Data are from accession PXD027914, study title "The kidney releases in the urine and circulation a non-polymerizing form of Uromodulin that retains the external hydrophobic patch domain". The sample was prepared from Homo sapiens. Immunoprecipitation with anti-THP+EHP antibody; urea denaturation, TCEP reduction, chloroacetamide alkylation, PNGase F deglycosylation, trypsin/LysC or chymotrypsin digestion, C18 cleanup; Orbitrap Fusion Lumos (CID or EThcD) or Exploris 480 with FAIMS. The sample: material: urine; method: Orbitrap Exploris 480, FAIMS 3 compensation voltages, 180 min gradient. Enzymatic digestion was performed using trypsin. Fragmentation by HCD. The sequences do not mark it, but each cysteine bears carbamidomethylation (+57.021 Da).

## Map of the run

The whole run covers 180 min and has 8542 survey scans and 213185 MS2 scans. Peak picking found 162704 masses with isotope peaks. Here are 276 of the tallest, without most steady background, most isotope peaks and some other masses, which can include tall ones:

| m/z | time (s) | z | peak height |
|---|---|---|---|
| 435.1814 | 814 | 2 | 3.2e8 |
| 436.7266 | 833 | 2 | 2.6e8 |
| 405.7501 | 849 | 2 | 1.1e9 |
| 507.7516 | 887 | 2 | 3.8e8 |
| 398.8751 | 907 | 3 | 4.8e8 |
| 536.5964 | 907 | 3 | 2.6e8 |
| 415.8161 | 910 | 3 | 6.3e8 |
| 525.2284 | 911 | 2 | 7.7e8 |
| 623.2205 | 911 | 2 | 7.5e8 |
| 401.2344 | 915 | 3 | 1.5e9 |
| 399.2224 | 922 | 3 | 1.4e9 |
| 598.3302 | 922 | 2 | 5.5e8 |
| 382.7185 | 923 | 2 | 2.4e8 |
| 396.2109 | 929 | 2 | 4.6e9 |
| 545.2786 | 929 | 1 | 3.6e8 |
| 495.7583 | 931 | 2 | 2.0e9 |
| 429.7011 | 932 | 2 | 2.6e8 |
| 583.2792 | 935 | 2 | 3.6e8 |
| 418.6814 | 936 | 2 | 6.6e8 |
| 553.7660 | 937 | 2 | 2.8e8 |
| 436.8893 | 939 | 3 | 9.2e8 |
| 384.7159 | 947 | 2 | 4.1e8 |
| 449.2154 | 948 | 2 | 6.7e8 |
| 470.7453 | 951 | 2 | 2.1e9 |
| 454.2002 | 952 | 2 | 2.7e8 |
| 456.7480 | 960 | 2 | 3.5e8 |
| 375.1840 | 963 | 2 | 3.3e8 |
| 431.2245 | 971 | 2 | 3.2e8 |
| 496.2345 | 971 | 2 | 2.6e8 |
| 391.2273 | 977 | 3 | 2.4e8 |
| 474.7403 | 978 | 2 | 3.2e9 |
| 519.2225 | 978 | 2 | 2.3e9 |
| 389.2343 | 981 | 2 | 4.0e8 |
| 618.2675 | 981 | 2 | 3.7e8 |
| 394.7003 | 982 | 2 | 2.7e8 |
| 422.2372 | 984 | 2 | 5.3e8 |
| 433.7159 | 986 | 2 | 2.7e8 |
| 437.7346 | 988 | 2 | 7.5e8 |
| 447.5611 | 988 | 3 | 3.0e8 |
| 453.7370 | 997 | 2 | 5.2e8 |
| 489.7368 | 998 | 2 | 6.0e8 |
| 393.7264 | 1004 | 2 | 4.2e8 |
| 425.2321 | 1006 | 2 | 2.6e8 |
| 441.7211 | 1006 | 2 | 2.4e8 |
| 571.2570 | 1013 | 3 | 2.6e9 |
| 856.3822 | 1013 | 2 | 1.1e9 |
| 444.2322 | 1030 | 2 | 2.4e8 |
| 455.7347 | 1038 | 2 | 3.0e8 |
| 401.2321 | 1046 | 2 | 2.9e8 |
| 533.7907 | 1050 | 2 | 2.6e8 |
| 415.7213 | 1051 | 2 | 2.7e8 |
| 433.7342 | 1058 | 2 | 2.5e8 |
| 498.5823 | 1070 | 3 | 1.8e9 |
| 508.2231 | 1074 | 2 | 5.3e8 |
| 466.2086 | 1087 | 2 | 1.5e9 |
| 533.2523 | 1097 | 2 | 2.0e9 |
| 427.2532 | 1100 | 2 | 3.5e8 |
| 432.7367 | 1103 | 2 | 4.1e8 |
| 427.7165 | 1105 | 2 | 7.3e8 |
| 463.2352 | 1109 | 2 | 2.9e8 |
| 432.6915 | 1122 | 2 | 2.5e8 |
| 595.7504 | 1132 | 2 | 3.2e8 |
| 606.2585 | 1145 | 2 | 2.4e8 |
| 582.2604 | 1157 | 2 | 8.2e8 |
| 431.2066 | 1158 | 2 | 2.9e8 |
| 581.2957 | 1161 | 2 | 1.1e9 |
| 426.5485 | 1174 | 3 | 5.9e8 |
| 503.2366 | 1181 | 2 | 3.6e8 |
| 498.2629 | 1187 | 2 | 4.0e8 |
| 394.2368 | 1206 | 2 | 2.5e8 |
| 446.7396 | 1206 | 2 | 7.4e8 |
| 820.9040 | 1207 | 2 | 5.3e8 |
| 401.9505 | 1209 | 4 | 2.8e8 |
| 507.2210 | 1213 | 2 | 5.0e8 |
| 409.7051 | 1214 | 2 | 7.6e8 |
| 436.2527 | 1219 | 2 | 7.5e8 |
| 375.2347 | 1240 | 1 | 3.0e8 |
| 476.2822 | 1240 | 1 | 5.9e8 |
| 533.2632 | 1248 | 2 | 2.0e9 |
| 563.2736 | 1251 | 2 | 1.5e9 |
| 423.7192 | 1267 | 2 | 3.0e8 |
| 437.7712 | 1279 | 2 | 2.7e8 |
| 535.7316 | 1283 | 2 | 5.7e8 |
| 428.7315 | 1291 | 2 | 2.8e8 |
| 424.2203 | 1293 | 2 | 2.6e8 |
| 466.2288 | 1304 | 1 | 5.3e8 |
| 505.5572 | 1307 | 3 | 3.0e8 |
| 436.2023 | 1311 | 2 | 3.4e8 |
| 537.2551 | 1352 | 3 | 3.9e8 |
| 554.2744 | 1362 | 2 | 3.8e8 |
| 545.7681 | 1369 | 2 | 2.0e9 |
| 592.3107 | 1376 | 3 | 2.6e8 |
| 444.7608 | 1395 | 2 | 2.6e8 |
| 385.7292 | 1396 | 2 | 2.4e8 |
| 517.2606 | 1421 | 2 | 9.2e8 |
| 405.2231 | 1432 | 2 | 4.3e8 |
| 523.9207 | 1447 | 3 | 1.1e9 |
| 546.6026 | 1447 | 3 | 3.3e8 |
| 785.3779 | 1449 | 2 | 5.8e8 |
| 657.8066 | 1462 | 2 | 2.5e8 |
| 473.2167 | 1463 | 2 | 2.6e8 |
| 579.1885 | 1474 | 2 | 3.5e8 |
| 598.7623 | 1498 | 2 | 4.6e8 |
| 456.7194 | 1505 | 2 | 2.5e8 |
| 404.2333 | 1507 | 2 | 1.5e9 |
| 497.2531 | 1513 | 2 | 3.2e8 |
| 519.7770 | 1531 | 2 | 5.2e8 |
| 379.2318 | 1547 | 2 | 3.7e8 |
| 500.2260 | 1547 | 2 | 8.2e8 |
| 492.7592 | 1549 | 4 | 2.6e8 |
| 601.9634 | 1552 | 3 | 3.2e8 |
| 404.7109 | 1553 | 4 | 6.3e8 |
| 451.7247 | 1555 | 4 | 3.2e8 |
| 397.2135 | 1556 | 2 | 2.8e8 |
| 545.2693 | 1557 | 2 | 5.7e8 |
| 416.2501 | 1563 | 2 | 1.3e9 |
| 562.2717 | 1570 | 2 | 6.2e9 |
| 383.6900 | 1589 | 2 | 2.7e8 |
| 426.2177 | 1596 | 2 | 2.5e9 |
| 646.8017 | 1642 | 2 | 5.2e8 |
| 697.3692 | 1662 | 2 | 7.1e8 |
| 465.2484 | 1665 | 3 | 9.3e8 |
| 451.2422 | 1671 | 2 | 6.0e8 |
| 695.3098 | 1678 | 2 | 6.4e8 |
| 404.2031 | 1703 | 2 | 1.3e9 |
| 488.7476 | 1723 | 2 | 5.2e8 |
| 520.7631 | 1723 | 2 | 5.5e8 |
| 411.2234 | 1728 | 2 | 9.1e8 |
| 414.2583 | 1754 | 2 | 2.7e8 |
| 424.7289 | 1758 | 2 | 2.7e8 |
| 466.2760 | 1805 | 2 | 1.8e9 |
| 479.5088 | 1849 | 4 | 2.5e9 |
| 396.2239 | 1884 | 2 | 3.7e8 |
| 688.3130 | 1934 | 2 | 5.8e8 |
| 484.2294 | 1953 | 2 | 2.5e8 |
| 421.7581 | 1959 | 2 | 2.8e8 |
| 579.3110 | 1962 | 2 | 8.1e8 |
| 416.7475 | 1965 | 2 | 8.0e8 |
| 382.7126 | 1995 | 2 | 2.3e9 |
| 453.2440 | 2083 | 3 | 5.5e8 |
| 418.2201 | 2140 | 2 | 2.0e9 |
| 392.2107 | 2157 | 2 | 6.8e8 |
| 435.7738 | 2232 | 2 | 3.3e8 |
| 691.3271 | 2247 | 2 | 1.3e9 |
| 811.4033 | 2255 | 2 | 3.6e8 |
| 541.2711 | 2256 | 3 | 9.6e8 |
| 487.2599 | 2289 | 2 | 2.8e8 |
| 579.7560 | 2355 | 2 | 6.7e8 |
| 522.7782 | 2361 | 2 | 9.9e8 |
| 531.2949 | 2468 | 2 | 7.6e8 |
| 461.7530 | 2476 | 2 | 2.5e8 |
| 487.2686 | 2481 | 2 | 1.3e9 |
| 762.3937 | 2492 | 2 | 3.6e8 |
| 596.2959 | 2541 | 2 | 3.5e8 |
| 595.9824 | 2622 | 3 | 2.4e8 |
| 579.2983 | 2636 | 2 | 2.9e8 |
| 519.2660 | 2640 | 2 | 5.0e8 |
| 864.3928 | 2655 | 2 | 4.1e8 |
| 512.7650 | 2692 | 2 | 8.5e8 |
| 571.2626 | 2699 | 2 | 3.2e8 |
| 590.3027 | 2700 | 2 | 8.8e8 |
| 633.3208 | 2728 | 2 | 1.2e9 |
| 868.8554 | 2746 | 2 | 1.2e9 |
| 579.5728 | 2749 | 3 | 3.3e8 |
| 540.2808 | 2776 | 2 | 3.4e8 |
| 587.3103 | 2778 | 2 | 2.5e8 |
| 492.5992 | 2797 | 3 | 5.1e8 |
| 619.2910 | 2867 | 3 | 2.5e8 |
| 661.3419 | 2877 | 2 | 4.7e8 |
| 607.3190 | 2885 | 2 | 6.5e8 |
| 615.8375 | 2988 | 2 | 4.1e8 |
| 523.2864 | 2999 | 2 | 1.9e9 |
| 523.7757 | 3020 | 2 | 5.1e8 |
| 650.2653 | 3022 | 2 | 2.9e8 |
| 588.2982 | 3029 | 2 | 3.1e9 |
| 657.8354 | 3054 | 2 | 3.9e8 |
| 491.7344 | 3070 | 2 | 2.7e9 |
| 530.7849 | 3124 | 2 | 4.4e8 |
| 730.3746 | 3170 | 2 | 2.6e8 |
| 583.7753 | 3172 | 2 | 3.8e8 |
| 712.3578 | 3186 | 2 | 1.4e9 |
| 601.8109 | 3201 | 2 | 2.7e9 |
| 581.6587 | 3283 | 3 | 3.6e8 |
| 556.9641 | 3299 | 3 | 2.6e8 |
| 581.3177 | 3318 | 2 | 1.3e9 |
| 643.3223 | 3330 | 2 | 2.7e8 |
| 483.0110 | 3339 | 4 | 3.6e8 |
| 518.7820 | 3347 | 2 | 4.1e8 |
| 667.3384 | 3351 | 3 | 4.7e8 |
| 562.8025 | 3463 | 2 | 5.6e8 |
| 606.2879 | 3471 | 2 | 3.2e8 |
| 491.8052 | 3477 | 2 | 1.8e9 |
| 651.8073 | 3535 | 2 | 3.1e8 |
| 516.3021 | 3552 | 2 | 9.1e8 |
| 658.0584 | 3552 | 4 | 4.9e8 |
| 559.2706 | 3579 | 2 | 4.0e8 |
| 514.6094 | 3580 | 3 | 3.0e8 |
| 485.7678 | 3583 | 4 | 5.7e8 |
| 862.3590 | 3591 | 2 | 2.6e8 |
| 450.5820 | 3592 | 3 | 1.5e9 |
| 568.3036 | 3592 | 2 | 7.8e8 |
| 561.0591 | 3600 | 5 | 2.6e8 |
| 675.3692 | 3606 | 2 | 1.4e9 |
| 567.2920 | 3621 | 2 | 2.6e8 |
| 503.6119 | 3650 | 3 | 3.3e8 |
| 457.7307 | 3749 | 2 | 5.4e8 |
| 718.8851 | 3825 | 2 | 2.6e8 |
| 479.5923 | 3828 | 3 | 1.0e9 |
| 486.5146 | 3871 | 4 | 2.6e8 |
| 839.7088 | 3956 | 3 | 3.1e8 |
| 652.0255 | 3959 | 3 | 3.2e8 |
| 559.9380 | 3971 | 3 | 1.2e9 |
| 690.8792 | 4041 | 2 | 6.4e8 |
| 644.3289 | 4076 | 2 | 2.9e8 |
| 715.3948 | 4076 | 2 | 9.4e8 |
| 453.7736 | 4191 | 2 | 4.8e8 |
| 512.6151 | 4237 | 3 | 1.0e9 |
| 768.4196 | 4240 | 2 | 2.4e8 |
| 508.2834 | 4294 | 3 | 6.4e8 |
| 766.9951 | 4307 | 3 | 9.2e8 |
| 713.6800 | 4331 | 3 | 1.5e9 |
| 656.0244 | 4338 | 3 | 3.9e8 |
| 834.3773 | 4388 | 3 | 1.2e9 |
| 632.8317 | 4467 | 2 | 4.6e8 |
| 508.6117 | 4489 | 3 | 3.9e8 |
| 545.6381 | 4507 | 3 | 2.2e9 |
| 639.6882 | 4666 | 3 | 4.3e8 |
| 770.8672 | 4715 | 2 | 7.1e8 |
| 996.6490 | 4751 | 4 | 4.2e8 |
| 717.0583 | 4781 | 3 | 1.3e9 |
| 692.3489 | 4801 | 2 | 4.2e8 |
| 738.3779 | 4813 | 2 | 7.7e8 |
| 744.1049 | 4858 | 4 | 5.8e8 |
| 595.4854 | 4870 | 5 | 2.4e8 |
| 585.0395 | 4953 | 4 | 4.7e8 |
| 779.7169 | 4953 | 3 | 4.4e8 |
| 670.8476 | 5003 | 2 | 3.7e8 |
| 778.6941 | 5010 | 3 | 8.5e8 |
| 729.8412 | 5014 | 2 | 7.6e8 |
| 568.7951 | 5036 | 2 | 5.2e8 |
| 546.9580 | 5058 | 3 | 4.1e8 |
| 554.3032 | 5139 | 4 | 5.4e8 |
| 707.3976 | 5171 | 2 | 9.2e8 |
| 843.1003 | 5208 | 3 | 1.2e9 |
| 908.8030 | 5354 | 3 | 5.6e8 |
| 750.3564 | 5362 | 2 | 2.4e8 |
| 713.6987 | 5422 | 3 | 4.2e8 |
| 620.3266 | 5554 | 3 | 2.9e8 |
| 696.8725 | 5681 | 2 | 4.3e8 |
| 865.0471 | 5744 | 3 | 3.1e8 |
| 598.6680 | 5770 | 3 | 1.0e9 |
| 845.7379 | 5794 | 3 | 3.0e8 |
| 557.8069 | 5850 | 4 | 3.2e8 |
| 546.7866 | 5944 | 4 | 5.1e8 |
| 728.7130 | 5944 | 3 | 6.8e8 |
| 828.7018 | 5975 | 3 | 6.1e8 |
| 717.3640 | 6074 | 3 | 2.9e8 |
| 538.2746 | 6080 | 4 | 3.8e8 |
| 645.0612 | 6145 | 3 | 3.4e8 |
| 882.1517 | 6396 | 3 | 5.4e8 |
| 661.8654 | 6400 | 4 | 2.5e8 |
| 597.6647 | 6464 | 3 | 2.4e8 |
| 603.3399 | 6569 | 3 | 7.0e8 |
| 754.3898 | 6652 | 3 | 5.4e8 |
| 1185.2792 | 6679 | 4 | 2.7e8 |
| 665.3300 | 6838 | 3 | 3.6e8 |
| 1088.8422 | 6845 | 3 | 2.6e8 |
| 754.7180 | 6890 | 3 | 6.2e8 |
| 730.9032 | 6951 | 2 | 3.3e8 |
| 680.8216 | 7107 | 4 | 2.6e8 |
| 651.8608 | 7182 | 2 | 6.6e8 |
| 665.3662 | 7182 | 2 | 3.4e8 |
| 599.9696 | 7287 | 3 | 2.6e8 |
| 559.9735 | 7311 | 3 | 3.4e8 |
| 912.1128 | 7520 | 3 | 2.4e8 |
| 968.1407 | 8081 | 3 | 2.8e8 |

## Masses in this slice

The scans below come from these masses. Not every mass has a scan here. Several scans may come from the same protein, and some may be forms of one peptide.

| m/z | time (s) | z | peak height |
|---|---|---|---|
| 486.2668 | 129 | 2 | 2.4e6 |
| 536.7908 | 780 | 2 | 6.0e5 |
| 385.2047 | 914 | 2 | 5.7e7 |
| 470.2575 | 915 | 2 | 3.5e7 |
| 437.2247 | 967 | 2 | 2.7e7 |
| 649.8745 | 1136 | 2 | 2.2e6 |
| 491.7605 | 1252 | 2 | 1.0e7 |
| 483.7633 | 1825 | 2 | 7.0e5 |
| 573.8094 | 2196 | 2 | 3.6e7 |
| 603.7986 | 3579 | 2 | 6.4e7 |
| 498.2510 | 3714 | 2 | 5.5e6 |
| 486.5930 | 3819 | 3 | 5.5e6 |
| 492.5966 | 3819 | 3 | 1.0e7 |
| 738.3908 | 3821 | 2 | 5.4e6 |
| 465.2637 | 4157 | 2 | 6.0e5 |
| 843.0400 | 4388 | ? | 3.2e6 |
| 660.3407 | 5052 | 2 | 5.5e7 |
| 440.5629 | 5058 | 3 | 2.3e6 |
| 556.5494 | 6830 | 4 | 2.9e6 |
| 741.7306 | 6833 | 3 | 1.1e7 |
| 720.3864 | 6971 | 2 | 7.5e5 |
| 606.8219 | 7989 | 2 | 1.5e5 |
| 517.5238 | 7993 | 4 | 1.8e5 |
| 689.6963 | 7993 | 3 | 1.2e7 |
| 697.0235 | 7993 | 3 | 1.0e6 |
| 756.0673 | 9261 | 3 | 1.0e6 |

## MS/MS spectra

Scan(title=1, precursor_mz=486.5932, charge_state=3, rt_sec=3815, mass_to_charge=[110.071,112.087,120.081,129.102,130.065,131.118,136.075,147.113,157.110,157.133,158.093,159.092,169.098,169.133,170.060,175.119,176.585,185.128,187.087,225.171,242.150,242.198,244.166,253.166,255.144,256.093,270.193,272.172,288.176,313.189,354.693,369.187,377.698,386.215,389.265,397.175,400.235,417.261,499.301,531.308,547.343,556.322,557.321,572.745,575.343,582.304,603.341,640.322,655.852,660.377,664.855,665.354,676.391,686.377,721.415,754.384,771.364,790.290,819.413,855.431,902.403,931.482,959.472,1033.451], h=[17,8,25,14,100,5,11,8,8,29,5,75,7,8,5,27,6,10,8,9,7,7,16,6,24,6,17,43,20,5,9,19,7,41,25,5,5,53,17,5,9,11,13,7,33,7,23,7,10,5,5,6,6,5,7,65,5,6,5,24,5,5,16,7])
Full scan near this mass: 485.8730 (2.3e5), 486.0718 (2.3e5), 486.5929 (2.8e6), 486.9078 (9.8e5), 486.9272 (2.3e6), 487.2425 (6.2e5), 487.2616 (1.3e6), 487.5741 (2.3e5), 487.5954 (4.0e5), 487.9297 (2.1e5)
Ion assignments:
- y1 +R, 175.119
- y2 +P, 272.172
- y3 +N, 386.215
- y4 +I, 499.301
- y5 +G, 556.322
- y7 +DT(-h2o), 754.384
- y7^2, 377.698
- y8 +T, 855.431
- b2 +RL, 270.193
- b3 +F, 417.261
- b4 +W, 603.341
- b6 +TD, 819.413
- b8 +T(-h2o)G, 959.472
- y1-18, 157.110
- y1-17, 158.093
- y2-17, 255.144
- y3-17, 369.187
- b2-17, 253.166
- b3-17, 400.235
- b5-18, 686.377
- a2, 242.198
- a3, 389.265
- a4, 575.343
- a8, 931.482
- int(DT(-h2o)G), 256.093
- immonium R-17, 112.087
- immonium F, 120.081
- immonium W, 159.092
Best hit: RLFWTDT(-h2o)GINPR
Chance of being right: 0.85
Other possibilities: none of these (confidence 0.15)

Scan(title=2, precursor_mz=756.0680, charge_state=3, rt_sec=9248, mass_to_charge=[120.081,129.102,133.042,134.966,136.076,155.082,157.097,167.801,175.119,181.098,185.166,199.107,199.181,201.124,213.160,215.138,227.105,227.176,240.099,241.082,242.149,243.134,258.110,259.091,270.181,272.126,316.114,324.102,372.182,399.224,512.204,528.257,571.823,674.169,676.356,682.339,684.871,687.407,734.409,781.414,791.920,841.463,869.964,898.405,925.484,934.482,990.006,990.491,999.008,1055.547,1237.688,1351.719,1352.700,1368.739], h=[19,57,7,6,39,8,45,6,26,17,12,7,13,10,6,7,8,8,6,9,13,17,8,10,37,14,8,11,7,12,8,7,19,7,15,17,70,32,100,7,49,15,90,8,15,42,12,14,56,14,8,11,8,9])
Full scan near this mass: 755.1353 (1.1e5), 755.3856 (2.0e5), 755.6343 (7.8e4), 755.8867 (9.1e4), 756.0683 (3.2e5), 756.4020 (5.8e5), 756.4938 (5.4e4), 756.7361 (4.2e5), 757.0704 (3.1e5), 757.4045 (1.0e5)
Ion assignments:
- y1 +R, 175.119
- y5, 687.407
- y10^2, 571.823
- y12 +PE, 1368.739
- y12^2, 684.871
- y13^2 +V, 734.409
- y14^2 +D, 791.920
- y15^2 +V, 841.463
- y16^2 +G, 869.964
- y17^2 +E, 934.482
- y18^2 +E, 999.008
- y19^2 +I, 1055.547
- b1 +(carb)-L, 157.097
- b2 +I, 270.181
- b3 +E, 399.224
- b4 +E, 528.257
- y12-17, 1351.719
- y12-17^2, 676.356
- y17-18^2, 925.484
- y18-18^2, 990.006
- y18-17^2, 990.491
- a1, 129.102
- int(PE-28), 199.107
- int(IE-28), 215.138
- int(PE), 227.105
- int(EE-18), 241.082
- int(GLA), 242.149
- int(IE), 243.134
- int(EE), 259.091
- int(GVD), 272.126
- int(EEG), 316.114
Best hit: (carb)-LIEEGVDVPEGLAVDWIGRR
Chance of being right: 0.90

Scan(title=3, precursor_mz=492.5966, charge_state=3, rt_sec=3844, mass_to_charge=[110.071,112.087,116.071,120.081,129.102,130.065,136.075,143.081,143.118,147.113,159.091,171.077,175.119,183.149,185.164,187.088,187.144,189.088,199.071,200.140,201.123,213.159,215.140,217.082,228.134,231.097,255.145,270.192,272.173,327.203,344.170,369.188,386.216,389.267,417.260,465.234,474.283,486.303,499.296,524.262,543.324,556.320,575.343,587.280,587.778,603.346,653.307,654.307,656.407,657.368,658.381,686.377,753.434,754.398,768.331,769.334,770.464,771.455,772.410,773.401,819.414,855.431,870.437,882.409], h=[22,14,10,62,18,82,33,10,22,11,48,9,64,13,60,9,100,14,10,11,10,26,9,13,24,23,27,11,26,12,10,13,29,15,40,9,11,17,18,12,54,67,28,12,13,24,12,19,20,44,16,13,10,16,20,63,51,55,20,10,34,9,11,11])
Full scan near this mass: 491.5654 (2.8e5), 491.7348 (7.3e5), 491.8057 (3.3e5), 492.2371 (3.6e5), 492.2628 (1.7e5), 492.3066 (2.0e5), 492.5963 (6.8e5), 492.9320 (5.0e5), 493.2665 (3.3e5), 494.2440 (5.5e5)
Relative to scan 1, the neutral mass is about 18.01 Da heavier. The peaks in common include scan 1's b3, b4, b6, y1, y2, y3, y4 and y5.
Ion assignments:
- y1 +R, 175.119
- y2 +P, 272.173
- y3 +N, 386.216
- y4 +I, 499.296
- y5 +G, 556.320
- y6 +T, 657.368
- b2 +RL, 270.192
- b3 +F, 417.260
- b4 +W, 603.346
- b6 +TD, 819.414
- y2-17, 255.145
- y3-17, 369.188
- y7-18, 754.398
- y8-18, 855.431
- b5-18, 686.377
- a3, 389.267
- a4, 575.343
- immonium R-17, 112.087
- immonium F, 120.081
- immonium W, 159.091
Best hit: RLFWTDTGINPR
Chance of being right: 0.99
Another precursor seems to contribute: VLNLGPITR, 2+, precursor 491.81. Ions: b2 213.159, b3 327.203, y4 486.303, y5 543.324, y6 656.407

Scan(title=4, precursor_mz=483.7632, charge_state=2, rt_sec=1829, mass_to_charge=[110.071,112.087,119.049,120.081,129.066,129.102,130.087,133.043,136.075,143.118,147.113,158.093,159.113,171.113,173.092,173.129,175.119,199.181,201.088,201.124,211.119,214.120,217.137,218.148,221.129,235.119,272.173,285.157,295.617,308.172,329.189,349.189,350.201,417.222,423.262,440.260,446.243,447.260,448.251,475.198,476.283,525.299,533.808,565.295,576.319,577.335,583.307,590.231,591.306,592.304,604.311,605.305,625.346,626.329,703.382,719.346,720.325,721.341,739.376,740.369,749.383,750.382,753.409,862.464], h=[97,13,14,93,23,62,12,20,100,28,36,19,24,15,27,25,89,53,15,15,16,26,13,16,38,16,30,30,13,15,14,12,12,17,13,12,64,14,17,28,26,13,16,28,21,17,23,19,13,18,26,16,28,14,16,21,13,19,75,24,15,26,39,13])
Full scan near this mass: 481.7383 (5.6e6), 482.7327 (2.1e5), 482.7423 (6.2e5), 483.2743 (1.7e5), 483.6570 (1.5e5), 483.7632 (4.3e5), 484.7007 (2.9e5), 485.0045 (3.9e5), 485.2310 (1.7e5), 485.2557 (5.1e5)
Ion assignments:
- y1 +K, 147.113
- y2 +A, 218.148
- y3 +M, 349.189
- y4 +P, 446.243
- y5 +H, 583.307
- y7 +AV, 753.409
- b2 +(carb)-GI, 214.120
- b3 +A, 285.157
- b7, 749.383
- y1-18, 129.102
- y1-17, 130.087
- y2-17, 201.124
- int(AVH), 308.172
- immonium H, 110.071
Best hit: (carb)-GIAVHPMAK
Chance of being right: 0.85
Other possibilities: none of these (confidence 0.15)

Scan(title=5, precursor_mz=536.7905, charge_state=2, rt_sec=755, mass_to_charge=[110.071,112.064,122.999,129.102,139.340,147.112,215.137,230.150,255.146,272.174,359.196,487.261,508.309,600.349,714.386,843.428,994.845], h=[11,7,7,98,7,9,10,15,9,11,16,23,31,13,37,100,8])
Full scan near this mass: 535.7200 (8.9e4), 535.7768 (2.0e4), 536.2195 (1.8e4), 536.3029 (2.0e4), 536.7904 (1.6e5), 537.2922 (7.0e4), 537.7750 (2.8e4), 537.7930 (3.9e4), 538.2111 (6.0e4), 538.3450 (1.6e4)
Ion assignments:
- y2 +PR, 272.174
- y4 +SQ, 487.261
- y5 +I, 600.349
- y6 +N, 714.386
- y7 +E, 843.428
- b2 +TK, 230.150
- b3 +E, 359.196
- y2-17, 255.146
Best hit: TKENISQPR
Chance of being right: 0.99

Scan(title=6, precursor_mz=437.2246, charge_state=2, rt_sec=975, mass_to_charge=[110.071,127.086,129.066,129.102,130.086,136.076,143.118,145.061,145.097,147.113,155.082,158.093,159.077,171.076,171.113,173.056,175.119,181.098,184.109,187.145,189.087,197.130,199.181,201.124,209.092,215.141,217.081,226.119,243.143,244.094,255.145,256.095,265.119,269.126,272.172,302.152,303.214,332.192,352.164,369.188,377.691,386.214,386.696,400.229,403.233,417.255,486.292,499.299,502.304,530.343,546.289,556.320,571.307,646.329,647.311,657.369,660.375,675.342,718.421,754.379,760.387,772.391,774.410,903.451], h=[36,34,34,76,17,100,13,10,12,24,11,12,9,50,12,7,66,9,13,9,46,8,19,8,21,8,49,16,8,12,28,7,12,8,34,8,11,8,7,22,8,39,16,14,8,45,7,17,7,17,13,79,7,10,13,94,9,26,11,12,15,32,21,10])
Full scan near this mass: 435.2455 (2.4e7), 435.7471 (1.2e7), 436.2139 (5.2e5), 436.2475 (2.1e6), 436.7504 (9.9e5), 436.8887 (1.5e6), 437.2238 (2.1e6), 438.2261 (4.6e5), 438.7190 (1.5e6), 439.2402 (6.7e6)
Compared with scan 3, this peptide measures about 602.33 Da lighter. Shared peaks include scan 3's y1, y2, y3, y4, y5 and y6. Shifted by that mass: scan 3's b6 to 217.081 (b2 here).
Ion assignments:
- y1 +R, 175.119
- y2 +P, 272.172
- y3 +N, 386.214
- y4 +I, 499.299
- y5 +G, 556.320
- y6 +T, 657.369
- y7 +D, 772.391
- y7^2, 386.696
- b2 +TD, 217.081
- y1-17, 158.093
- y2-17, 255.145
- y3-17, 369.188
- y7-18, 754.379
- y7-18^2, 377.691
- a2, 189.087
Best hit: TDTGINPR
Chance of being right: 0.99

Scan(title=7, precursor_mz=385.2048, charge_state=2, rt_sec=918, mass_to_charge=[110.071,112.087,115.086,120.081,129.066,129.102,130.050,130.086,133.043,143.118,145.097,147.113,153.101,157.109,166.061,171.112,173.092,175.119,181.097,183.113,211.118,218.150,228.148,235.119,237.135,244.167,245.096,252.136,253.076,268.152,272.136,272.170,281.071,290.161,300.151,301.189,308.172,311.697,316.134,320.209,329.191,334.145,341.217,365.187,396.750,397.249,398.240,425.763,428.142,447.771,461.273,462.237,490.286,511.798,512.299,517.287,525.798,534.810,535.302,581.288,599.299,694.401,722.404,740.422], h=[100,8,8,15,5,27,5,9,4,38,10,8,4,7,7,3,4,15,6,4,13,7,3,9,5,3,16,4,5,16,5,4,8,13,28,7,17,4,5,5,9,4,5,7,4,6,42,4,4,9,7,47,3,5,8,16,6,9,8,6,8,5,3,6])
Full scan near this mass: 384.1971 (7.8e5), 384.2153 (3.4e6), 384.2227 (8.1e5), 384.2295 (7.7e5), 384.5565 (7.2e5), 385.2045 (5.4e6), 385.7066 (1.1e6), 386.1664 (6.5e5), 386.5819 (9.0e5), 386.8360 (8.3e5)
Ion assignments:
- y1 +K, 147.113
- y2 +A, 218.150
- y3 +M(ox), 365.187
- y4 +P, 462.237
- y5 +H, 599.299
- y5^2, 300.151
- b2 +AV, 171.112
- b3 +H, 308.172
- y1-18, 129.102
- y1-17, 130.086
- y3-64, 301.189
- y4-64, 398.240
- y5-64, 535.302
- y5-64^2, 268.152
- b2-18, 153.101
- b3-18, 290.161
- a2, 143.118
- int(HP), 235.119
- int(VH), 237.135
- int(PM(ox)), 245.096
- int(PM(ox)A), 316.134
- immonium H, 110.071
Best hit: AVHPM(ox)AK
Chance of being right: 0.98

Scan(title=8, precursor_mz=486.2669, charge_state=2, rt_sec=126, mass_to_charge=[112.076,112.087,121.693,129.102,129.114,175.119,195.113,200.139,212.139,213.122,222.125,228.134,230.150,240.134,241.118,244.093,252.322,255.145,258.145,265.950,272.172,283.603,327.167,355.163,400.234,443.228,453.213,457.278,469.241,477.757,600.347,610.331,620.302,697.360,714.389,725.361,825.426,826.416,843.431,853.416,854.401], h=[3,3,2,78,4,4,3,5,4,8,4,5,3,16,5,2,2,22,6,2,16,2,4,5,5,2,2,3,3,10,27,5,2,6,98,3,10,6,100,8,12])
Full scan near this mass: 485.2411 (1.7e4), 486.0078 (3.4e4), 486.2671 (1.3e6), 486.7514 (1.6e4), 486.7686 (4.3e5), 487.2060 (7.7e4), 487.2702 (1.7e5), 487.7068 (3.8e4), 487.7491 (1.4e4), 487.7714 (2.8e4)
Against scan 5, this peptide measures about 101.05 Da lighter. The peaks in common include that scan's y2, y5, y6 and y7. Moved by the same mass: that scan's b3 to 258.145 (b2 here).
Ion assignments:
- y1 +R, 175.119
- y2 +P, 272.172
- y3 +Q, 400.234
- y5 +IS, 600.347
- y6 +N, 714.389
- y7 +E, 843.431
- b2 +KE, 258.145
- y2-17, 255.145
- y6-17, 697.360
- y7-18, 825.426
- b2-18, 240.134
- b2-17, 241.118
- b3-17, 355.163
- a2, 230.150
- prec-17^2, 477.757
- int(NI-28), 200.139
- int(NI), 228.134
- int(EN), 244.093
- int(NISQ), 443.228
- immonium R-17, 112.087
- immonium R, 129.114
Best hit: KENISQPR
Chance of being right: 0.99

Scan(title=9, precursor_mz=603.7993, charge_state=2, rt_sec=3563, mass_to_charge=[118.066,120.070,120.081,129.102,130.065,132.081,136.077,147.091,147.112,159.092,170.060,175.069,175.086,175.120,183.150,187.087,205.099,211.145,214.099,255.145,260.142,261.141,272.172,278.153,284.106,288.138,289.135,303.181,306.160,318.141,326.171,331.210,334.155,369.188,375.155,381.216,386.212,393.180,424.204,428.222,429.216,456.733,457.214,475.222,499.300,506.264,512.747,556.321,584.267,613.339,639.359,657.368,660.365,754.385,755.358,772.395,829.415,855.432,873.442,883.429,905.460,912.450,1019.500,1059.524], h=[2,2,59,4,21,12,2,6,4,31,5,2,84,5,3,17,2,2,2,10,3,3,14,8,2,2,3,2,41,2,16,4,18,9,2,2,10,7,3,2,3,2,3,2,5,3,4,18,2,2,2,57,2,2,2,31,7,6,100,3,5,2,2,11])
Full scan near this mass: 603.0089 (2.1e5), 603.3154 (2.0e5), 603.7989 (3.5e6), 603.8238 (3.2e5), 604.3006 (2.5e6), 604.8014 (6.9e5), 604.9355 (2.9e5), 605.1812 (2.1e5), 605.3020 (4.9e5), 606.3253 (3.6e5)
Against scan 3, the neutral mass is about 269.18 Da lighter. The peaks in common include scan 3's y1, y2, y3, y4, y5 and y6. Shifted by that mass: scan 3's b4 to 334.155 (b2 here).
Ion assignments:
- y1 +R, 175.120
- y2 +P, 272.172
- y3 +N, 386.212
- y4 +I, 499.300
- y5 +G, 556.321
- y6 +T, 657.368
- y7 +D, 772.395
- y8 +T, 873.442
- y9 +W, 1059.524
- b2 +FW, 334.155
- y2-17, 255.145
- y3-17, 369.188
- y6-18, 639.359
- y7-18, 754.385
- y8-18, 855.432
- y8-18^2, 428.222
- a2, 306.160
- immonium F, 120.081
- immonium W, 159.092
Best hit: FWTDTGINPR
Chance of being right: 0.99

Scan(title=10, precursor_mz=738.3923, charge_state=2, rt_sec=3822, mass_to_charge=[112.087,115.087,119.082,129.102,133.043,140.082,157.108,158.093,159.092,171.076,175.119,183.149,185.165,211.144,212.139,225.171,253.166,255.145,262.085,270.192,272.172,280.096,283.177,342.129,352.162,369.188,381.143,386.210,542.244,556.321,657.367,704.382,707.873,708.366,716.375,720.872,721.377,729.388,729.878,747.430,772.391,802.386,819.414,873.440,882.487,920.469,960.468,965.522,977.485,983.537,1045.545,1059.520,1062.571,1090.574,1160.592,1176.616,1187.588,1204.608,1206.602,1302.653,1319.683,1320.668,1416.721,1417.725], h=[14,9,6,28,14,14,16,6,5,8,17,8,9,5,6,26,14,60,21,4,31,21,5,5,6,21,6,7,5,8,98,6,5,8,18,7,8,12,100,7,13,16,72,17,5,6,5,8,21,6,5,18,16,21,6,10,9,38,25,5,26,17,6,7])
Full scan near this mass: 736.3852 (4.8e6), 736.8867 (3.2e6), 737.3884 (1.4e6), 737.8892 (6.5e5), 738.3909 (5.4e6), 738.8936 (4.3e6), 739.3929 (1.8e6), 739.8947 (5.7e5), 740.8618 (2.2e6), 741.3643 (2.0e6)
Same neutral mass as scan 3, in a different charge state and at about the same time. Shared peaks include scan 3's b2, b6, y1, y2, y3, y5 and y6.
Ion assignments:
- y1 +R, 175.119
- y2 +P, 272.172
- y3 +N, 386.210
- y5 +GI, 556.321
- y6 +T, 657.367
- y7 +D, 772.391
- y8 +T, 873.440
- y9 +W, 1059.520
- y10 +F, 1206.602
- y11 +L, 1319.683
- b2 +RL, 270.192
- b5 +FWT, 704.382
- b6 +D, 819.414
- b7 +T, 920.469
- b8 +G, 977.485
- b9 +I, 1090.574
- b10 +N, 1204.608
- y1-18, 157.108
- y1-17, 158.093
- y2-17, 255.145
- y3-17, 369.188
- y11-17, 1302.653
- b2-17, 253.166
- b6-17, 802.386
- b8-17, 960.468
- b10-17, 1187.588
- a9, 1062.571
- a10, 1176.616
- prec-18^2, 729.388
- prec-17^2, 729.878
- immonium R-17, 112.087
- immonium W, 159.092
Best hit: RLFWTDTGINPR
Chance of being right: 0.99

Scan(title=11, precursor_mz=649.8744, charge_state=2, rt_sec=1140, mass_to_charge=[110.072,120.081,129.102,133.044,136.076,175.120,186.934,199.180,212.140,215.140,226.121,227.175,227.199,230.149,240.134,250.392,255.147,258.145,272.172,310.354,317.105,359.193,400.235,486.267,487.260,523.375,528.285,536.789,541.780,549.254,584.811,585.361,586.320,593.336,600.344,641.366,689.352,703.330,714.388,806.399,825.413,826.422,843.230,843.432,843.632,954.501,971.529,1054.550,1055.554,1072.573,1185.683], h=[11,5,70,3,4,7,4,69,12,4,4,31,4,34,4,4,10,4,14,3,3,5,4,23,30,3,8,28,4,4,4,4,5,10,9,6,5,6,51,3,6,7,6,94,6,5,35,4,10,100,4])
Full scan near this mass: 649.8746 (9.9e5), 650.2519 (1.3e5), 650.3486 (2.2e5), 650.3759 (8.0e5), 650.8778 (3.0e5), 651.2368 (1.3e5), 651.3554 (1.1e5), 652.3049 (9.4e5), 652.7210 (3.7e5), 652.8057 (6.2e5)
Compared with scan 5, the neutral mass is about 226.17 Da heavier. Shared peaks include that scan's y2, y4, y5, y6 and y7. Shifted by that mass: that scan's b3 to 585.361 (b5 here).
Ion assignments:
- y1 +R, 175.120
- y2 +P, 272.172
- y3 +Q, 400.235
- y4 +S, 487.260
- y5 +I, 600.344
- y6 +N, 714.388
- y7 +E, 843.432
- y8 +K, 971.529
- y8^2, 486.267
- y9 +T, 1072.573
- y9^2, 536.789
- y10^2 +I, 593.336
- b2 +II, 227.175
- b5 +TKE, 585.361
- y2-17, 255.147
- y7-18, 825.413
- y8-17, 954.501
- y9-17, 1055.554
- y9-17^2, 528.285
- a2, 199.180
- prec-17^2, 641.366
- int(TK-18), 212.140
- int(IT), 215.140
- int(QP), 226.121
- int(TK), 230.149
- int(KE-18), 240.134
- int(KE), 258.145
- int(TKE), 359.193
Best hit: IITKENISQPR
Chance of being right: 0.99

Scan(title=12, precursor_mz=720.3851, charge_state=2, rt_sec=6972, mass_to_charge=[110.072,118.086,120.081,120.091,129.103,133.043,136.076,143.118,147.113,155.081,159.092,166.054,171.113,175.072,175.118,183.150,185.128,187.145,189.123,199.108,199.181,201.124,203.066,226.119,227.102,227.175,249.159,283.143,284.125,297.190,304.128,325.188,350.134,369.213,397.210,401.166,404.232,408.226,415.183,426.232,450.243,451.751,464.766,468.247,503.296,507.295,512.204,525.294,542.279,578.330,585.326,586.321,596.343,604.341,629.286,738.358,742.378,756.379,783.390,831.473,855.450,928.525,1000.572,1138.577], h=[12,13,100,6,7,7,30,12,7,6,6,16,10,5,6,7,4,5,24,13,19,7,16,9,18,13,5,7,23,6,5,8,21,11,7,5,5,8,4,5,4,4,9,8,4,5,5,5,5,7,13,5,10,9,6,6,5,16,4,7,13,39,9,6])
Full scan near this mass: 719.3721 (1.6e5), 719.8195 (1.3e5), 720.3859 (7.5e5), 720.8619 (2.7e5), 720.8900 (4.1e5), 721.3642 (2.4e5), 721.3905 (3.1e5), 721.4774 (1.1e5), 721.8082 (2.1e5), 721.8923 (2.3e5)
Ion assignments:
- y1 +V, 118.086
- y2 +A, 189.123
- y6, 585.326
- b2 +LI, 227.175
- b5 +EEG, 542.279
- b7 +VD, 756.379
- b8 +V, 855.450
- b11 +PEG, 1138.577
- y2-18, 171.113
- b7-18, 738.358
- a2, 199.181
Best hit: LIEEGVDVPEGLAV
Chance of being right: 0.99

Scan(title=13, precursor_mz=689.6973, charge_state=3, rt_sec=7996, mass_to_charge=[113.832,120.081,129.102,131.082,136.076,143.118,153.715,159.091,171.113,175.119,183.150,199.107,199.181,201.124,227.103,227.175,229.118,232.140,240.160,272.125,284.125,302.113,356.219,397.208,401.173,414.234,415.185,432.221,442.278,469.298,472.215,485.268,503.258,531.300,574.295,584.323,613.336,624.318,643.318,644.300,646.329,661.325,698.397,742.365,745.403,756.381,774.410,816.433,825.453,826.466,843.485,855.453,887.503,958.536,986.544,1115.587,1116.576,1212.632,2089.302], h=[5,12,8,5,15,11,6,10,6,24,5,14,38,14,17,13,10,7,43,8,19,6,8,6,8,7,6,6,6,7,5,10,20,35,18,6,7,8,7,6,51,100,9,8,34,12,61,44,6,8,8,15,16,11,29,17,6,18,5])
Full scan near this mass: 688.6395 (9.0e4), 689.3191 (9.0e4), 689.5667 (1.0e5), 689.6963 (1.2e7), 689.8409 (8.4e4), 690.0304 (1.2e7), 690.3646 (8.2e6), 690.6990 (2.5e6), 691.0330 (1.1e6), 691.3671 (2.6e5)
Relative to scan 12, the neutral mass is about 627.31 Da heavier. Recurring here: scan 12's b2, b7 and b8. Moved by the same mass: scan 12's y1 to 745.403 (y6 here), y2 to 816.433 (y7 here), y6 to 1212.632 (y11 here).
Ion assignments:
- y1 +R, 175.119
- y2 +G, 232.140
- y4 +WI, 531.300
- y5 +D, 646.329
- y6 +V, 745.403
- y7 +A, 816.433
- y9 +GL, 986.544
- y10 +E, 1115.587
- y11 +P, 1212.632
- b2 +LI, 227.175
- b3 +E, 356.219
- b4 +E, 485.268
- b7 +GVD, 756.381
- b8 +V, 855.453
- a2, 199.181
- int(GVD), 272.125
- int(PEG), 284.125
- int(PEGL), 397.208
- int(EEGV), 415.185
- immonium W, 159.091
Best hit: LIEEGVDVPEGLAVDWIGR
Chance of being right: 0.99

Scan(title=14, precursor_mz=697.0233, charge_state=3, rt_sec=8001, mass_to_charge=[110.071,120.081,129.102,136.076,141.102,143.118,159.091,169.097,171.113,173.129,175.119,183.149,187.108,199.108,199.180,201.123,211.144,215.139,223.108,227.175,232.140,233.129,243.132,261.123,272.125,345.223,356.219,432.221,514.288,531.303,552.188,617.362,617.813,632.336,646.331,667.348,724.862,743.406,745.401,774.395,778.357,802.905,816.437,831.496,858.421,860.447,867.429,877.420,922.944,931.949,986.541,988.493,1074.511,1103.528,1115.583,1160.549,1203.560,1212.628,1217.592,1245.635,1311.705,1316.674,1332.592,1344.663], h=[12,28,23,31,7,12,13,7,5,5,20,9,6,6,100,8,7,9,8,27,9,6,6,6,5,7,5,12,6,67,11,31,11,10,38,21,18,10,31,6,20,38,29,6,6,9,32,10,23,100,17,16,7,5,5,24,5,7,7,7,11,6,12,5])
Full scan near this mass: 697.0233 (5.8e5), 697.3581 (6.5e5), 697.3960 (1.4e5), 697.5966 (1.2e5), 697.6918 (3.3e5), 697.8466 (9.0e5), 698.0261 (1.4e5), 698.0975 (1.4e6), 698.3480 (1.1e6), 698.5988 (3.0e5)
Compared with scan 13, this peptide measures about 21.98 Da heavier. Recurring here: scan 13's y2, y4, y5, y6, y7, y9, y10 and y11. Shifted by that mass: that scan's b7 to 778.357, b8 to 877.420.
Ion assignments:
- y1 +R, 175.119
- y2 +G, 232.140
- y3 +I, 345.223
- y4 +W, 531.303
- y5 +D, 646.331
- y6 +V, 745.401
- y7 +A, 816.437
- y9 +GL, 986.541
- y10 +E, 1115.583
- y11 +P, 1212.628
- y12 +V, 1311.705
- y13^2 +D(na), 724.862
- y14^2 +V, 774.395
- y15^2 +G, 802.905
- y16^2 +E, 867.429
- y17^2 +E, 931.949
- y18^2 +I, 988.493
- b2 +LI, 227.175
- b3 +E, 356.219
- b7, 778.357
- b8 +V, 877.420
- b10 +PE, 1103.528
- b11 +G, 1160.549
- b13 +LA, 1344.663
- y16-18^2, 858.421
- y17-18^2, 922.944
- a2, 199.180
- a13, 1316.674
- int(GL-28), 143.118
- int(GL), 171.113
- int(IE-28), 215.139
- int(IE), 243.132
- immonium W, 159.091
Best hit: LIEEGVDVPEGLAVDWIGR plus a sodium ion in place of a proton (+21.982 Da), site not determined
Chance of being right: 0.90

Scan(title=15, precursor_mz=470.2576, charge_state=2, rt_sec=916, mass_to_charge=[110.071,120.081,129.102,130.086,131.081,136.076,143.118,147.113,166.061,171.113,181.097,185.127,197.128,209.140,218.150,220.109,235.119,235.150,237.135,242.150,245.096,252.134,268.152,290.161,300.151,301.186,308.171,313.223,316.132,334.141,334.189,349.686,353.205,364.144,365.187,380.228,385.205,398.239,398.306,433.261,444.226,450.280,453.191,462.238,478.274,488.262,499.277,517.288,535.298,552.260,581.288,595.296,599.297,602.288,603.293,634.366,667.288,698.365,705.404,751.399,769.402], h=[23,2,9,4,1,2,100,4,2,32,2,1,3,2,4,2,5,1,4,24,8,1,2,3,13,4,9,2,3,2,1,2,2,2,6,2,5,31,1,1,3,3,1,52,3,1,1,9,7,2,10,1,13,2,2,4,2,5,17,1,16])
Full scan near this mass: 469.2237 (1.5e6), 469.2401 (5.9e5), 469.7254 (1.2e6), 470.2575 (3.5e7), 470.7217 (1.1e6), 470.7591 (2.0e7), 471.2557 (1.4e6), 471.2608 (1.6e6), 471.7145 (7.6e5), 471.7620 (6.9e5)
Compared with scan 7, the neutral mass is about 170.11 Da heavier. The two peak together, so the shorter may have broken off the longer in the ion source. Shared peaks include scan 7's y1, y2, y3, y4, y5 and y5^2. Moved by the same mass: scan 7's b3 to 478.274 (b5 here).
Ion assignments:
- y1 +K, 147.113
- y2 +A, 218.150
- y3 +M(ox), 365.187
- y4 +P, 462.238
- y5 +H, 599.297
- y5^2, 300.151
- y6 +V, 698.365
- y6^2, 349.686
- y7 +A, 769.402
- y7^2, 385.205
- b2 +GI, 171.113
- b3 +A, 242.150
- b5 +VH, 478.274
- y1-18, 129.102
- y1-17, 130.086
- y3-64, 301.186
- y4-64, 398.239
- y4-18, 444.226
- y5-64, 535.298
- y5-64^2, 268.152
- y6-64, 634.366
- y7-64, 705.404
- y7-64^2, 353.205
- a2, 143.118
- a5, 450.280
- int(IA), 185.127
- int(VH-28), 209.140
- int(HP), 235.119
- int(VH), 237.135
- int(PM(ox)), 245.096
- int(AVH), 308.171
- int(PM(ox)A), 316.132
- int(VHP), 334.189
- int(HPM(ox)A), 453.191
- immonium H, 110.071
Best hit: GIAVHPM(ox)AK
Chance of being right: 0.99

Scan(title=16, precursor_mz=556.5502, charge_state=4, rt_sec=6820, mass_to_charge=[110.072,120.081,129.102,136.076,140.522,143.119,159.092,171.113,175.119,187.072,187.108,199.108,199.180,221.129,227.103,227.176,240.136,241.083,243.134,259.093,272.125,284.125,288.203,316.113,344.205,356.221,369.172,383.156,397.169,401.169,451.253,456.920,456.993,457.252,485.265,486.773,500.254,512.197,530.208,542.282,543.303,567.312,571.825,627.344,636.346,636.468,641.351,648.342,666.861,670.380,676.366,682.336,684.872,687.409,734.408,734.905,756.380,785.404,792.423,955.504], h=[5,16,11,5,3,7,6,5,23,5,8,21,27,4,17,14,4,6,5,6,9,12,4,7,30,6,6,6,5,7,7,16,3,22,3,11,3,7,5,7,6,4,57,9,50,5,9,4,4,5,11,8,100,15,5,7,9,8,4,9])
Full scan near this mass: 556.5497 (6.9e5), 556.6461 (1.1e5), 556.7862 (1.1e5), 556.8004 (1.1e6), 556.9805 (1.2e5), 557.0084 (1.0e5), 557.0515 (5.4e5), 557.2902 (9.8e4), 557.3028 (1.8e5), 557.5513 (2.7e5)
Relative to scan 2, the neutral mass is about 43.01 Da lighter. The peaks in common include scan 2's y1, y5, y10^2, y12^2 and y13^2. Moved by the same mass: scan 2's b2 to 227.176, b3 to 356.221.
Ion assignments:
- y1 +R, 175.119
- y5, 687.409
- y5^2, 344.205
- y7^2 +VD, 451.253
- y8^2 +A, 486.773
- y10^2 +GL, 571.825
- y11^2 +E, 636.346
- y12^2 +P, 684.872
- y12^3, 456.920
- y13^2 +V, 734.408
- b2 +LI, 227.176
- b3 +E, 356.221
- b4 +E, 485.265
- b5 +G, 542.282
- b6 +V, 641.351
- b7 +D, 756.380
- y5-17, 670.380
- y6-17, 785.404
- y8-17, 955.504
- y11-18^2, 627.344
- y12-17^2, 676.366
- a2, 199.180
- int(GL-28), 143.119
- int(GL), 171.113
- int(EG), 187.072
- int(PE-28), 199.108
- int(PE), 227.103
- int(EE-18), 241.083
- int(IE), 243.134
- int(EE), 259.093
- int(GVD), 272.125
- int(PEG), 284.125
- int(EEG), 316.113
- int(EGVD), 401.169
- int(PEGLAV), 567.312
- immonium W, 159.092
- y12^3 iso1, 457.252
- y13^2 iso1, 734.905
Best hit: LIEEGVDVPEGLAVDWIGRR
Chance of being right: 0.99

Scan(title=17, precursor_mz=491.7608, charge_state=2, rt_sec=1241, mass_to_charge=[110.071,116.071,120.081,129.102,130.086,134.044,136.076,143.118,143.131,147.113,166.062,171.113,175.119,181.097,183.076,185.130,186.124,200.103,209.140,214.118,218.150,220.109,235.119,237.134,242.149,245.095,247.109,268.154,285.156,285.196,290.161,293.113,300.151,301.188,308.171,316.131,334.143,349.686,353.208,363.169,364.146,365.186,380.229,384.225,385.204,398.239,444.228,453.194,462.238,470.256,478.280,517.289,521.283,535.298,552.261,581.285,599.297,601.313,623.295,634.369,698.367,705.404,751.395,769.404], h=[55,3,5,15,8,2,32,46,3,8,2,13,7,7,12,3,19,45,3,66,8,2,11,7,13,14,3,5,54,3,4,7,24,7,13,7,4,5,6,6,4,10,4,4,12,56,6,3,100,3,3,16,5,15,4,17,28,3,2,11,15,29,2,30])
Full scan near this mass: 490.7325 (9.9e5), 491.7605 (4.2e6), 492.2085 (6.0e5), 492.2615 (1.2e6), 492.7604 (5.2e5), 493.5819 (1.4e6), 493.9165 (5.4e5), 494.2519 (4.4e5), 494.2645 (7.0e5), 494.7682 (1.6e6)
Relative to scan 4, this peptide measures about 16.00 Da heavier. The peaks in common include that scan's b2, b3, y1 and y2. Moved by the same mass: scan 4's y3 to 365.186, y4 to 462.238, y5 to 599.297, y7 to 769.404.
Ion assignments:
- y1 +K, 147.113
- y2 +A, 218.150
- y3 +M(ox), 365.186
- y4 +P, 462.238
- y5 +H, 599.297
- y5^2, 300.151
- y6 +V, 698.367
- y6^2, 349.686
- y7 +A, 769.404
- y7^2, 385.204
- b2 +(carb)-GI, 214.118
- b3 +A, 285.156
- b4 +V, 384.225
- b5 +H, 521.283
- y1-18, 129.102
- y1-17, 130.086
- y3-64, 301.188
- y4-64, 398.239
- y4-18, 444.228
- y5-64, 535.298
- y5-64^2, 268.154
- y6-64, 634.369
- y7-64, 705.404
- y7-64^2, 353.208
- a2, 186.124
- int(AV-28), 143.118
- int(AV), 171.113
- int(IA), 185.130
- int(VH-28), 209.140
- int(HP), 235.119
- int(VH), 237.134
- int(PM(ox)), 245.095
- int(AVH), 308.171
- int(PM(ox)A), 316.131
- int(HPM(ox)A), 453.194
- immonium H, 110.071
Best hit: (carb)-GIAVHPM(ox)AK
Chance of being right: 0.85
Other possibilities: none of these (confidence 0.15)

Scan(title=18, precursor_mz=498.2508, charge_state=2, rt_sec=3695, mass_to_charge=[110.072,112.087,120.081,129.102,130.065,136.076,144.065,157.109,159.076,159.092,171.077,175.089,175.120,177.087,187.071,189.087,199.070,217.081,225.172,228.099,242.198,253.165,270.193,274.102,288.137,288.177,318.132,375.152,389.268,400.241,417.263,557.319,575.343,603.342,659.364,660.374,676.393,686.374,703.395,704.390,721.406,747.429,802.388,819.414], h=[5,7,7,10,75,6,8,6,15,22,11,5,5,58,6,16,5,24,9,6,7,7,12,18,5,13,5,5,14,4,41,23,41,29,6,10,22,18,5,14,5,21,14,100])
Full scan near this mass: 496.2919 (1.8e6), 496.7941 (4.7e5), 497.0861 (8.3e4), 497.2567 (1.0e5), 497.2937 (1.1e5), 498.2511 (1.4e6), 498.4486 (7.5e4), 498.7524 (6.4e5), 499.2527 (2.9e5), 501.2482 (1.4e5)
Relative to scan 3, the neutral mass is about 480.28 Da lighter. Recurring here: that scan's b2, b3, b4 and b6. Moved by the same mass: that scan's y6 to 177.087 (y2 here).
Ion assignments:
- y2 +TG, 177.087
- b2 +RL, 270.193
- b3 +F, 417.263
- b4 +W, 603.342
- b5 +T, 704.390
- b6 +D, 819.414
- y2-18, 159.076
- y3-18, 274.102
- y4-18, 375.152
- b2-17, 253.165
- b5-18, 686.374
- b6-17, 802.388
- a2, 242.198
- a3, 389.268
- a4, 575.343
- a5, 676.393
- int(TD-28), 189.087
- int(TD-18), 199.070
- int(TD), 217.081
- int(WT), 288.137
- int(TDT), 318.132
- immonium R-17, 112.087
- immonium F, 120.081
- immonium W, 159.092
Best hit: RLFWTDTG
Chance of being right: 0.98

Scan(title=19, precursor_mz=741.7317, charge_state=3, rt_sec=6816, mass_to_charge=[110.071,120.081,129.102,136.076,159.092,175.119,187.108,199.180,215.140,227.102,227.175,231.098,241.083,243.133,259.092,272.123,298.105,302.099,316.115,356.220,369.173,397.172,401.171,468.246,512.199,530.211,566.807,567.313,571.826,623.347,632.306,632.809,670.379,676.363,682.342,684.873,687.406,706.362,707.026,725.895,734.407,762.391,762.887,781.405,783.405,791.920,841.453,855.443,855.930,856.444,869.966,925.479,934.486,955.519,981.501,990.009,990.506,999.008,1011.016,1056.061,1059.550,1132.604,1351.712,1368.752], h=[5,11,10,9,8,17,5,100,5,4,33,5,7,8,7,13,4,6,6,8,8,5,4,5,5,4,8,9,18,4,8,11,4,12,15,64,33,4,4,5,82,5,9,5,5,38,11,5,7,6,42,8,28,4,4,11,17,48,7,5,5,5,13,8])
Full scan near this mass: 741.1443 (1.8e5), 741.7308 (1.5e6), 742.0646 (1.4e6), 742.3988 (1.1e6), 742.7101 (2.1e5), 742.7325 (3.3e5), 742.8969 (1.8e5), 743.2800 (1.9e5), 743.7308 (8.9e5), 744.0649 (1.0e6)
Same neutral mass as scan 16, in a different charge state and at about the same time. Recurring here: that scan's b2, b3, y1, y5, y10^2, y12^2 and y13^2.
Ion assignments:
- y1 +R, 175.119
- y5, 687.406
- y10^2, 571.826
- y12^2 +PE, 684.873
- y13^2 +V, 734.407
- y14^2 +D, 791.920
- y15^2 +V, 841.453
- y16^2 +G, 869.966
- y17^2 +E, 934.486
- y18^2 +E, 999.008
- b2 +LI, 227.175
- b3 +E, 356.220
- b8, 855.443
- y5-17, 670.379
- y8-17, 955.519
- y12-17, 1351.712
- y12-17^2, 676.363
- y13-17^2, 725.895
- y14-17^2, 783.405
- y17-18^2, 925.479
- y18-18^2, 990.009
- a2, 199.180
- int(IE-28), 215.140
- int(PE), 227.102
- int(EE-28), 231.098
- int(EE-18), 241.083
- int(IE), 243.133
- int(EE), 259.092
- int(GVD), 272.123
- int(EEG-18), 298.105
- int(EEG), 316.115
- int(PEGLA), 468.246
- int(PEGLAV), 567.313
- immonium W, 159.092
- y18-18^2 iso1, 990.506
Best hit: LIEEGVDVPEGLAVDWIGRR
Chance of being right: 0.99

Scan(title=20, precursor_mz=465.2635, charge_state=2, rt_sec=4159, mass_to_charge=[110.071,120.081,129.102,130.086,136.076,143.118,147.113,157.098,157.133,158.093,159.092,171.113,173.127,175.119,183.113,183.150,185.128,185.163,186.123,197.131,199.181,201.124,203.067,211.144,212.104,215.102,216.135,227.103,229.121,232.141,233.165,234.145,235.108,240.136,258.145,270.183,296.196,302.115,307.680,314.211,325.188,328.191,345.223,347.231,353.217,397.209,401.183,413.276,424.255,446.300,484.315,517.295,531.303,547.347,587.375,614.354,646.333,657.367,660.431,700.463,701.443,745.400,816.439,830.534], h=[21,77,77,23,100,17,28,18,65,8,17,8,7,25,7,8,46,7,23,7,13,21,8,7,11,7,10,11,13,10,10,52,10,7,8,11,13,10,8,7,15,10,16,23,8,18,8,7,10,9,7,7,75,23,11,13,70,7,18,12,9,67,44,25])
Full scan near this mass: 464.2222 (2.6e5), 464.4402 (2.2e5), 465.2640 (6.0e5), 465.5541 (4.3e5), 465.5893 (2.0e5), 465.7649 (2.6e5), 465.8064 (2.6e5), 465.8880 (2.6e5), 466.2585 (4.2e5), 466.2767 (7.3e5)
Compared with scan 13, this peptide measures about 1137.56 Da lighter. Recurring here: scan 13's y1, y2, y4, y5, y6 and y7.
Ion assignments:
- y1 +R, 175.119
- y2 +G, 232.141
- y3 +I, 345.223
- y4 +W, 531.303
- y5 +D, 646.333
- y6 +V, 745.400
- y7 +A, 816.439
- b2 +LA, 185.128
- y1-17, 158.093
- a2, 157.133
- int(VDW), 401.183
- immonium W, 159.092
Best hit: LAVDWIGR
Chance of being right: 0.99

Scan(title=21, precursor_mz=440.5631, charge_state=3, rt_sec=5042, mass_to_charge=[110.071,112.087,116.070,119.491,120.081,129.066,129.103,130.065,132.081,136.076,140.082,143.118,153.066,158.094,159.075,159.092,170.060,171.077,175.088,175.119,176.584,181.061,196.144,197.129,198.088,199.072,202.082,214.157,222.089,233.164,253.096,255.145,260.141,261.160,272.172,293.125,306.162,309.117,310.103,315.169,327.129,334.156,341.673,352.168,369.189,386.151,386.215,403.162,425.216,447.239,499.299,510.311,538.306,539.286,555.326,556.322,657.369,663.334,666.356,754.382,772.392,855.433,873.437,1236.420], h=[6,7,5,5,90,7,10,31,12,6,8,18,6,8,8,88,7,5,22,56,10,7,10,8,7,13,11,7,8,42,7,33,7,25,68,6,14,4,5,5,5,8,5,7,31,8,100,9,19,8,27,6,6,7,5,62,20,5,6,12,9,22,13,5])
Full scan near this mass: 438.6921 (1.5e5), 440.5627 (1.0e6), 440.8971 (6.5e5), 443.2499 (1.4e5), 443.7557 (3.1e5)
Relative to scan 9, this peptide measures about 113.08 Da heavier. The peaks in common include that scan's y1, y2, y3, y4, y5, y6, y7 and y8. Shifted by that mass: that scan's b2 to 447.239 (b3 here).
Ion assignments:
- y1 +R, 175.119
- y2 +P, 272.172
- y3 +N, 386.215
- y4 +I, 499.299
- y5 +G, 556.322
- y6 +T, 657.369
- y7 +D, 772.392
- y8 +T, 873.437
- b2 +LF, 261.160
- b3 +W, 447.239
- y1-17, 158.094
- y2-17, 255.145
- y3-17, 369.189
- y7-18, 754.382
- y8-18, 855.433
- a2, 233.164
- int(TG), 159.075
- int(FW-28), 306.162
- int(FW), 334.156
- int(WTD), 403.162
- immonium R-17, 112.087
- immonium F, 120.081
- immonium W, 159.092
Best hit: LFWTDTGINPR
Chance of being right: 0.99

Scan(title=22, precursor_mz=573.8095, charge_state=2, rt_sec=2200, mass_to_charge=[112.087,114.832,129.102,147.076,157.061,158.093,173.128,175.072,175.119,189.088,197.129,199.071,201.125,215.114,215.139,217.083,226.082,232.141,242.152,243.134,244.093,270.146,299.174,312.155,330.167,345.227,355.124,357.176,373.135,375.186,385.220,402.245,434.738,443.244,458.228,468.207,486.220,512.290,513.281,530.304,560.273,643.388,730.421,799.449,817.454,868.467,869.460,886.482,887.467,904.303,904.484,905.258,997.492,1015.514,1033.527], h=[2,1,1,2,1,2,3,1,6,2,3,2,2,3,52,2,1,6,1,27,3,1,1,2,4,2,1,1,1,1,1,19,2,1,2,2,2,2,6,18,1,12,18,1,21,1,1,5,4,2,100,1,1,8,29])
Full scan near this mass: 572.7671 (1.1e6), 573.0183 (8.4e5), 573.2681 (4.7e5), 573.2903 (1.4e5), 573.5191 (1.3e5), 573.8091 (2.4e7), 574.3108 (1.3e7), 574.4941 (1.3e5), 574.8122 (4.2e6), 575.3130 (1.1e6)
Ion assignments:
- y1 +R, 175.119
- y2 +G, 232.141
- y3 +L, 345.227
- y4 +G, 402.245
- y5 +Q, 530.304
- y6 +L, 643.388
- y7 +S, 730.421
- y8 +S, 817.454
- y9 +S, 904.484
- y10 +E, 1033.527
- b2 +IE, 243.134
- b3 +S, 330.167
- y1-17, 158.093
- y2-17, 215.114
- y4-17, 385.220
- y5-17, 513.281
- y8-18, 799.449
- y9-18, 886.482
- y9-17, 887.467
- y10-18, 1015.514
- b3-18, 312.155
- b5-18, 486.220
- a2, 215.139
- int(SS-28), 147.076
- int(SS-18), 157.061
- int(SL-28), 173.128
- int(SS), 175.072
- int(ES-28), 189.088
- int(ES-18), 199.071
- int(SL), 201.125
- int(ES), 217.083
- int(LQ), 242.152
- int(SSSL), 375.186
- immonium R-17, 112.087
Best hit: IESSSLQGLGR
Chance of being right: 0.99

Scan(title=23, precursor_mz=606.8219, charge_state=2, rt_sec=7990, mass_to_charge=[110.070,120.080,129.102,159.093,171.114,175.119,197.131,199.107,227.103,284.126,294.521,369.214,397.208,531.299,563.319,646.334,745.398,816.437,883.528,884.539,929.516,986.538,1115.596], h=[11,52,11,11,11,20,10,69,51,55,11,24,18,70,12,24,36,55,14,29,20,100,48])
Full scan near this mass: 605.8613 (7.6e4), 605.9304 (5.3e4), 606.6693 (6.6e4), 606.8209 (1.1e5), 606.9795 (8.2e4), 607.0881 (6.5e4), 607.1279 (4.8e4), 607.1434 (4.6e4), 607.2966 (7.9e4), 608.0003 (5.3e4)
Relative to scan 20, this peptide measures about 283.12 Da heavier. The peaks in common include scan 20's y1, y4, y5, y6 and y7.
Ion assignments:
- y1 +R, 175.119
- y4 +WIG, 531.299
- y5 +D, 646.334
- y6 +V, 745.398
- y7 +A, 816.437
- y8 +L, 929.516
- y9 +G, 986.538
- y10 +E, 1115.596
- b2 +PE, 227.103
- b3 +G, 284.126
- b4 +L, 397.208
- a2, 199.107
- a4, 369.214
- int(GL), 171.114
- immonium W, 159.093
Best hit: PEGLAVDWIGR
Chance of being right: 0.99

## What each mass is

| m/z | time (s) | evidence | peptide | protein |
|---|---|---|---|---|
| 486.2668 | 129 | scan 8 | KENISQPR | EGF |
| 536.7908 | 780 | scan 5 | TKENISQPR | EGF |
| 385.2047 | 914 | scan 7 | AVHPM(ox)AK | EGF |
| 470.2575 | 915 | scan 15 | GIAVHPM(ox)AK | EGF |
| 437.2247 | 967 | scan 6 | TDTGINPR | EGF |
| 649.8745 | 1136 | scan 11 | IITKENISQPR | EGF |
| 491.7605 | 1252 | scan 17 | (carb)-GIAVHPM(ox)AK | EGF |
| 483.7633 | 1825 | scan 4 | (carb)-GIAVHPMAK | EGF |
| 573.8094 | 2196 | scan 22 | IESSSLQGLGR | EGF |
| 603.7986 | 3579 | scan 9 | FWTDTGINPR | EGF |
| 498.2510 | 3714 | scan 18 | RLFWTDTG | EGF |
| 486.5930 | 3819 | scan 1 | RLFWTDT(-h2o)GINPR | EGF |
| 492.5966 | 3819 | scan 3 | RLFWTDTGINPR | EGF |
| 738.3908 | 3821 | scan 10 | RLFWTDTGINPR | EGF |
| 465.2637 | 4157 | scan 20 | LAVDWIGR | EGF |
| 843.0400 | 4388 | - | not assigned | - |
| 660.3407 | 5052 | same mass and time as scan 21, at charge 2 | LFWTDTGINPR | EGF |
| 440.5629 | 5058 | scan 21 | LFWTDTGINPR | EGF |
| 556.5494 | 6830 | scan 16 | LIEEGVDVPEGLAVDWIGRR | EGF |
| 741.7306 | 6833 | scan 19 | LIEEGVDVPEGLAVDWIGRR | EGF |
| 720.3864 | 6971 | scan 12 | LIEEGVDVPEGLAV | EGF |
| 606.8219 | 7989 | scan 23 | PEGLAVDWIGR | EGF |
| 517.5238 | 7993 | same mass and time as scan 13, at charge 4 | LIEEGVDVPEGLAVDWIGR | EGF |
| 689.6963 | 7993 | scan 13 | LIEEGVDVPEGLAVDWIGR | EGF |
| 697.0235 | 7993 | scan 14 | LIEEGVDVPEGLAVDWIGR + a sodium ion in place of a proton (+21.982 Da) (site open) | EGF |
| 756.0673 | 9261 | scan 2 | (carb)-LIEEGVDVPEGLAVDWIGRR | EGF |

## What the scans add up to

- Scans 1, 2, 3, 4, 5, 6, 7, 8, 9, 10, 11, 12, 13, 14, 15, 16, 17, 18, 19, 20, 21, 22 and 23: 16 peptides of Pro-epidermal growth factor (EGF, P01133). These scans cover residues 549-568 and 591-633 of its 1207 residues.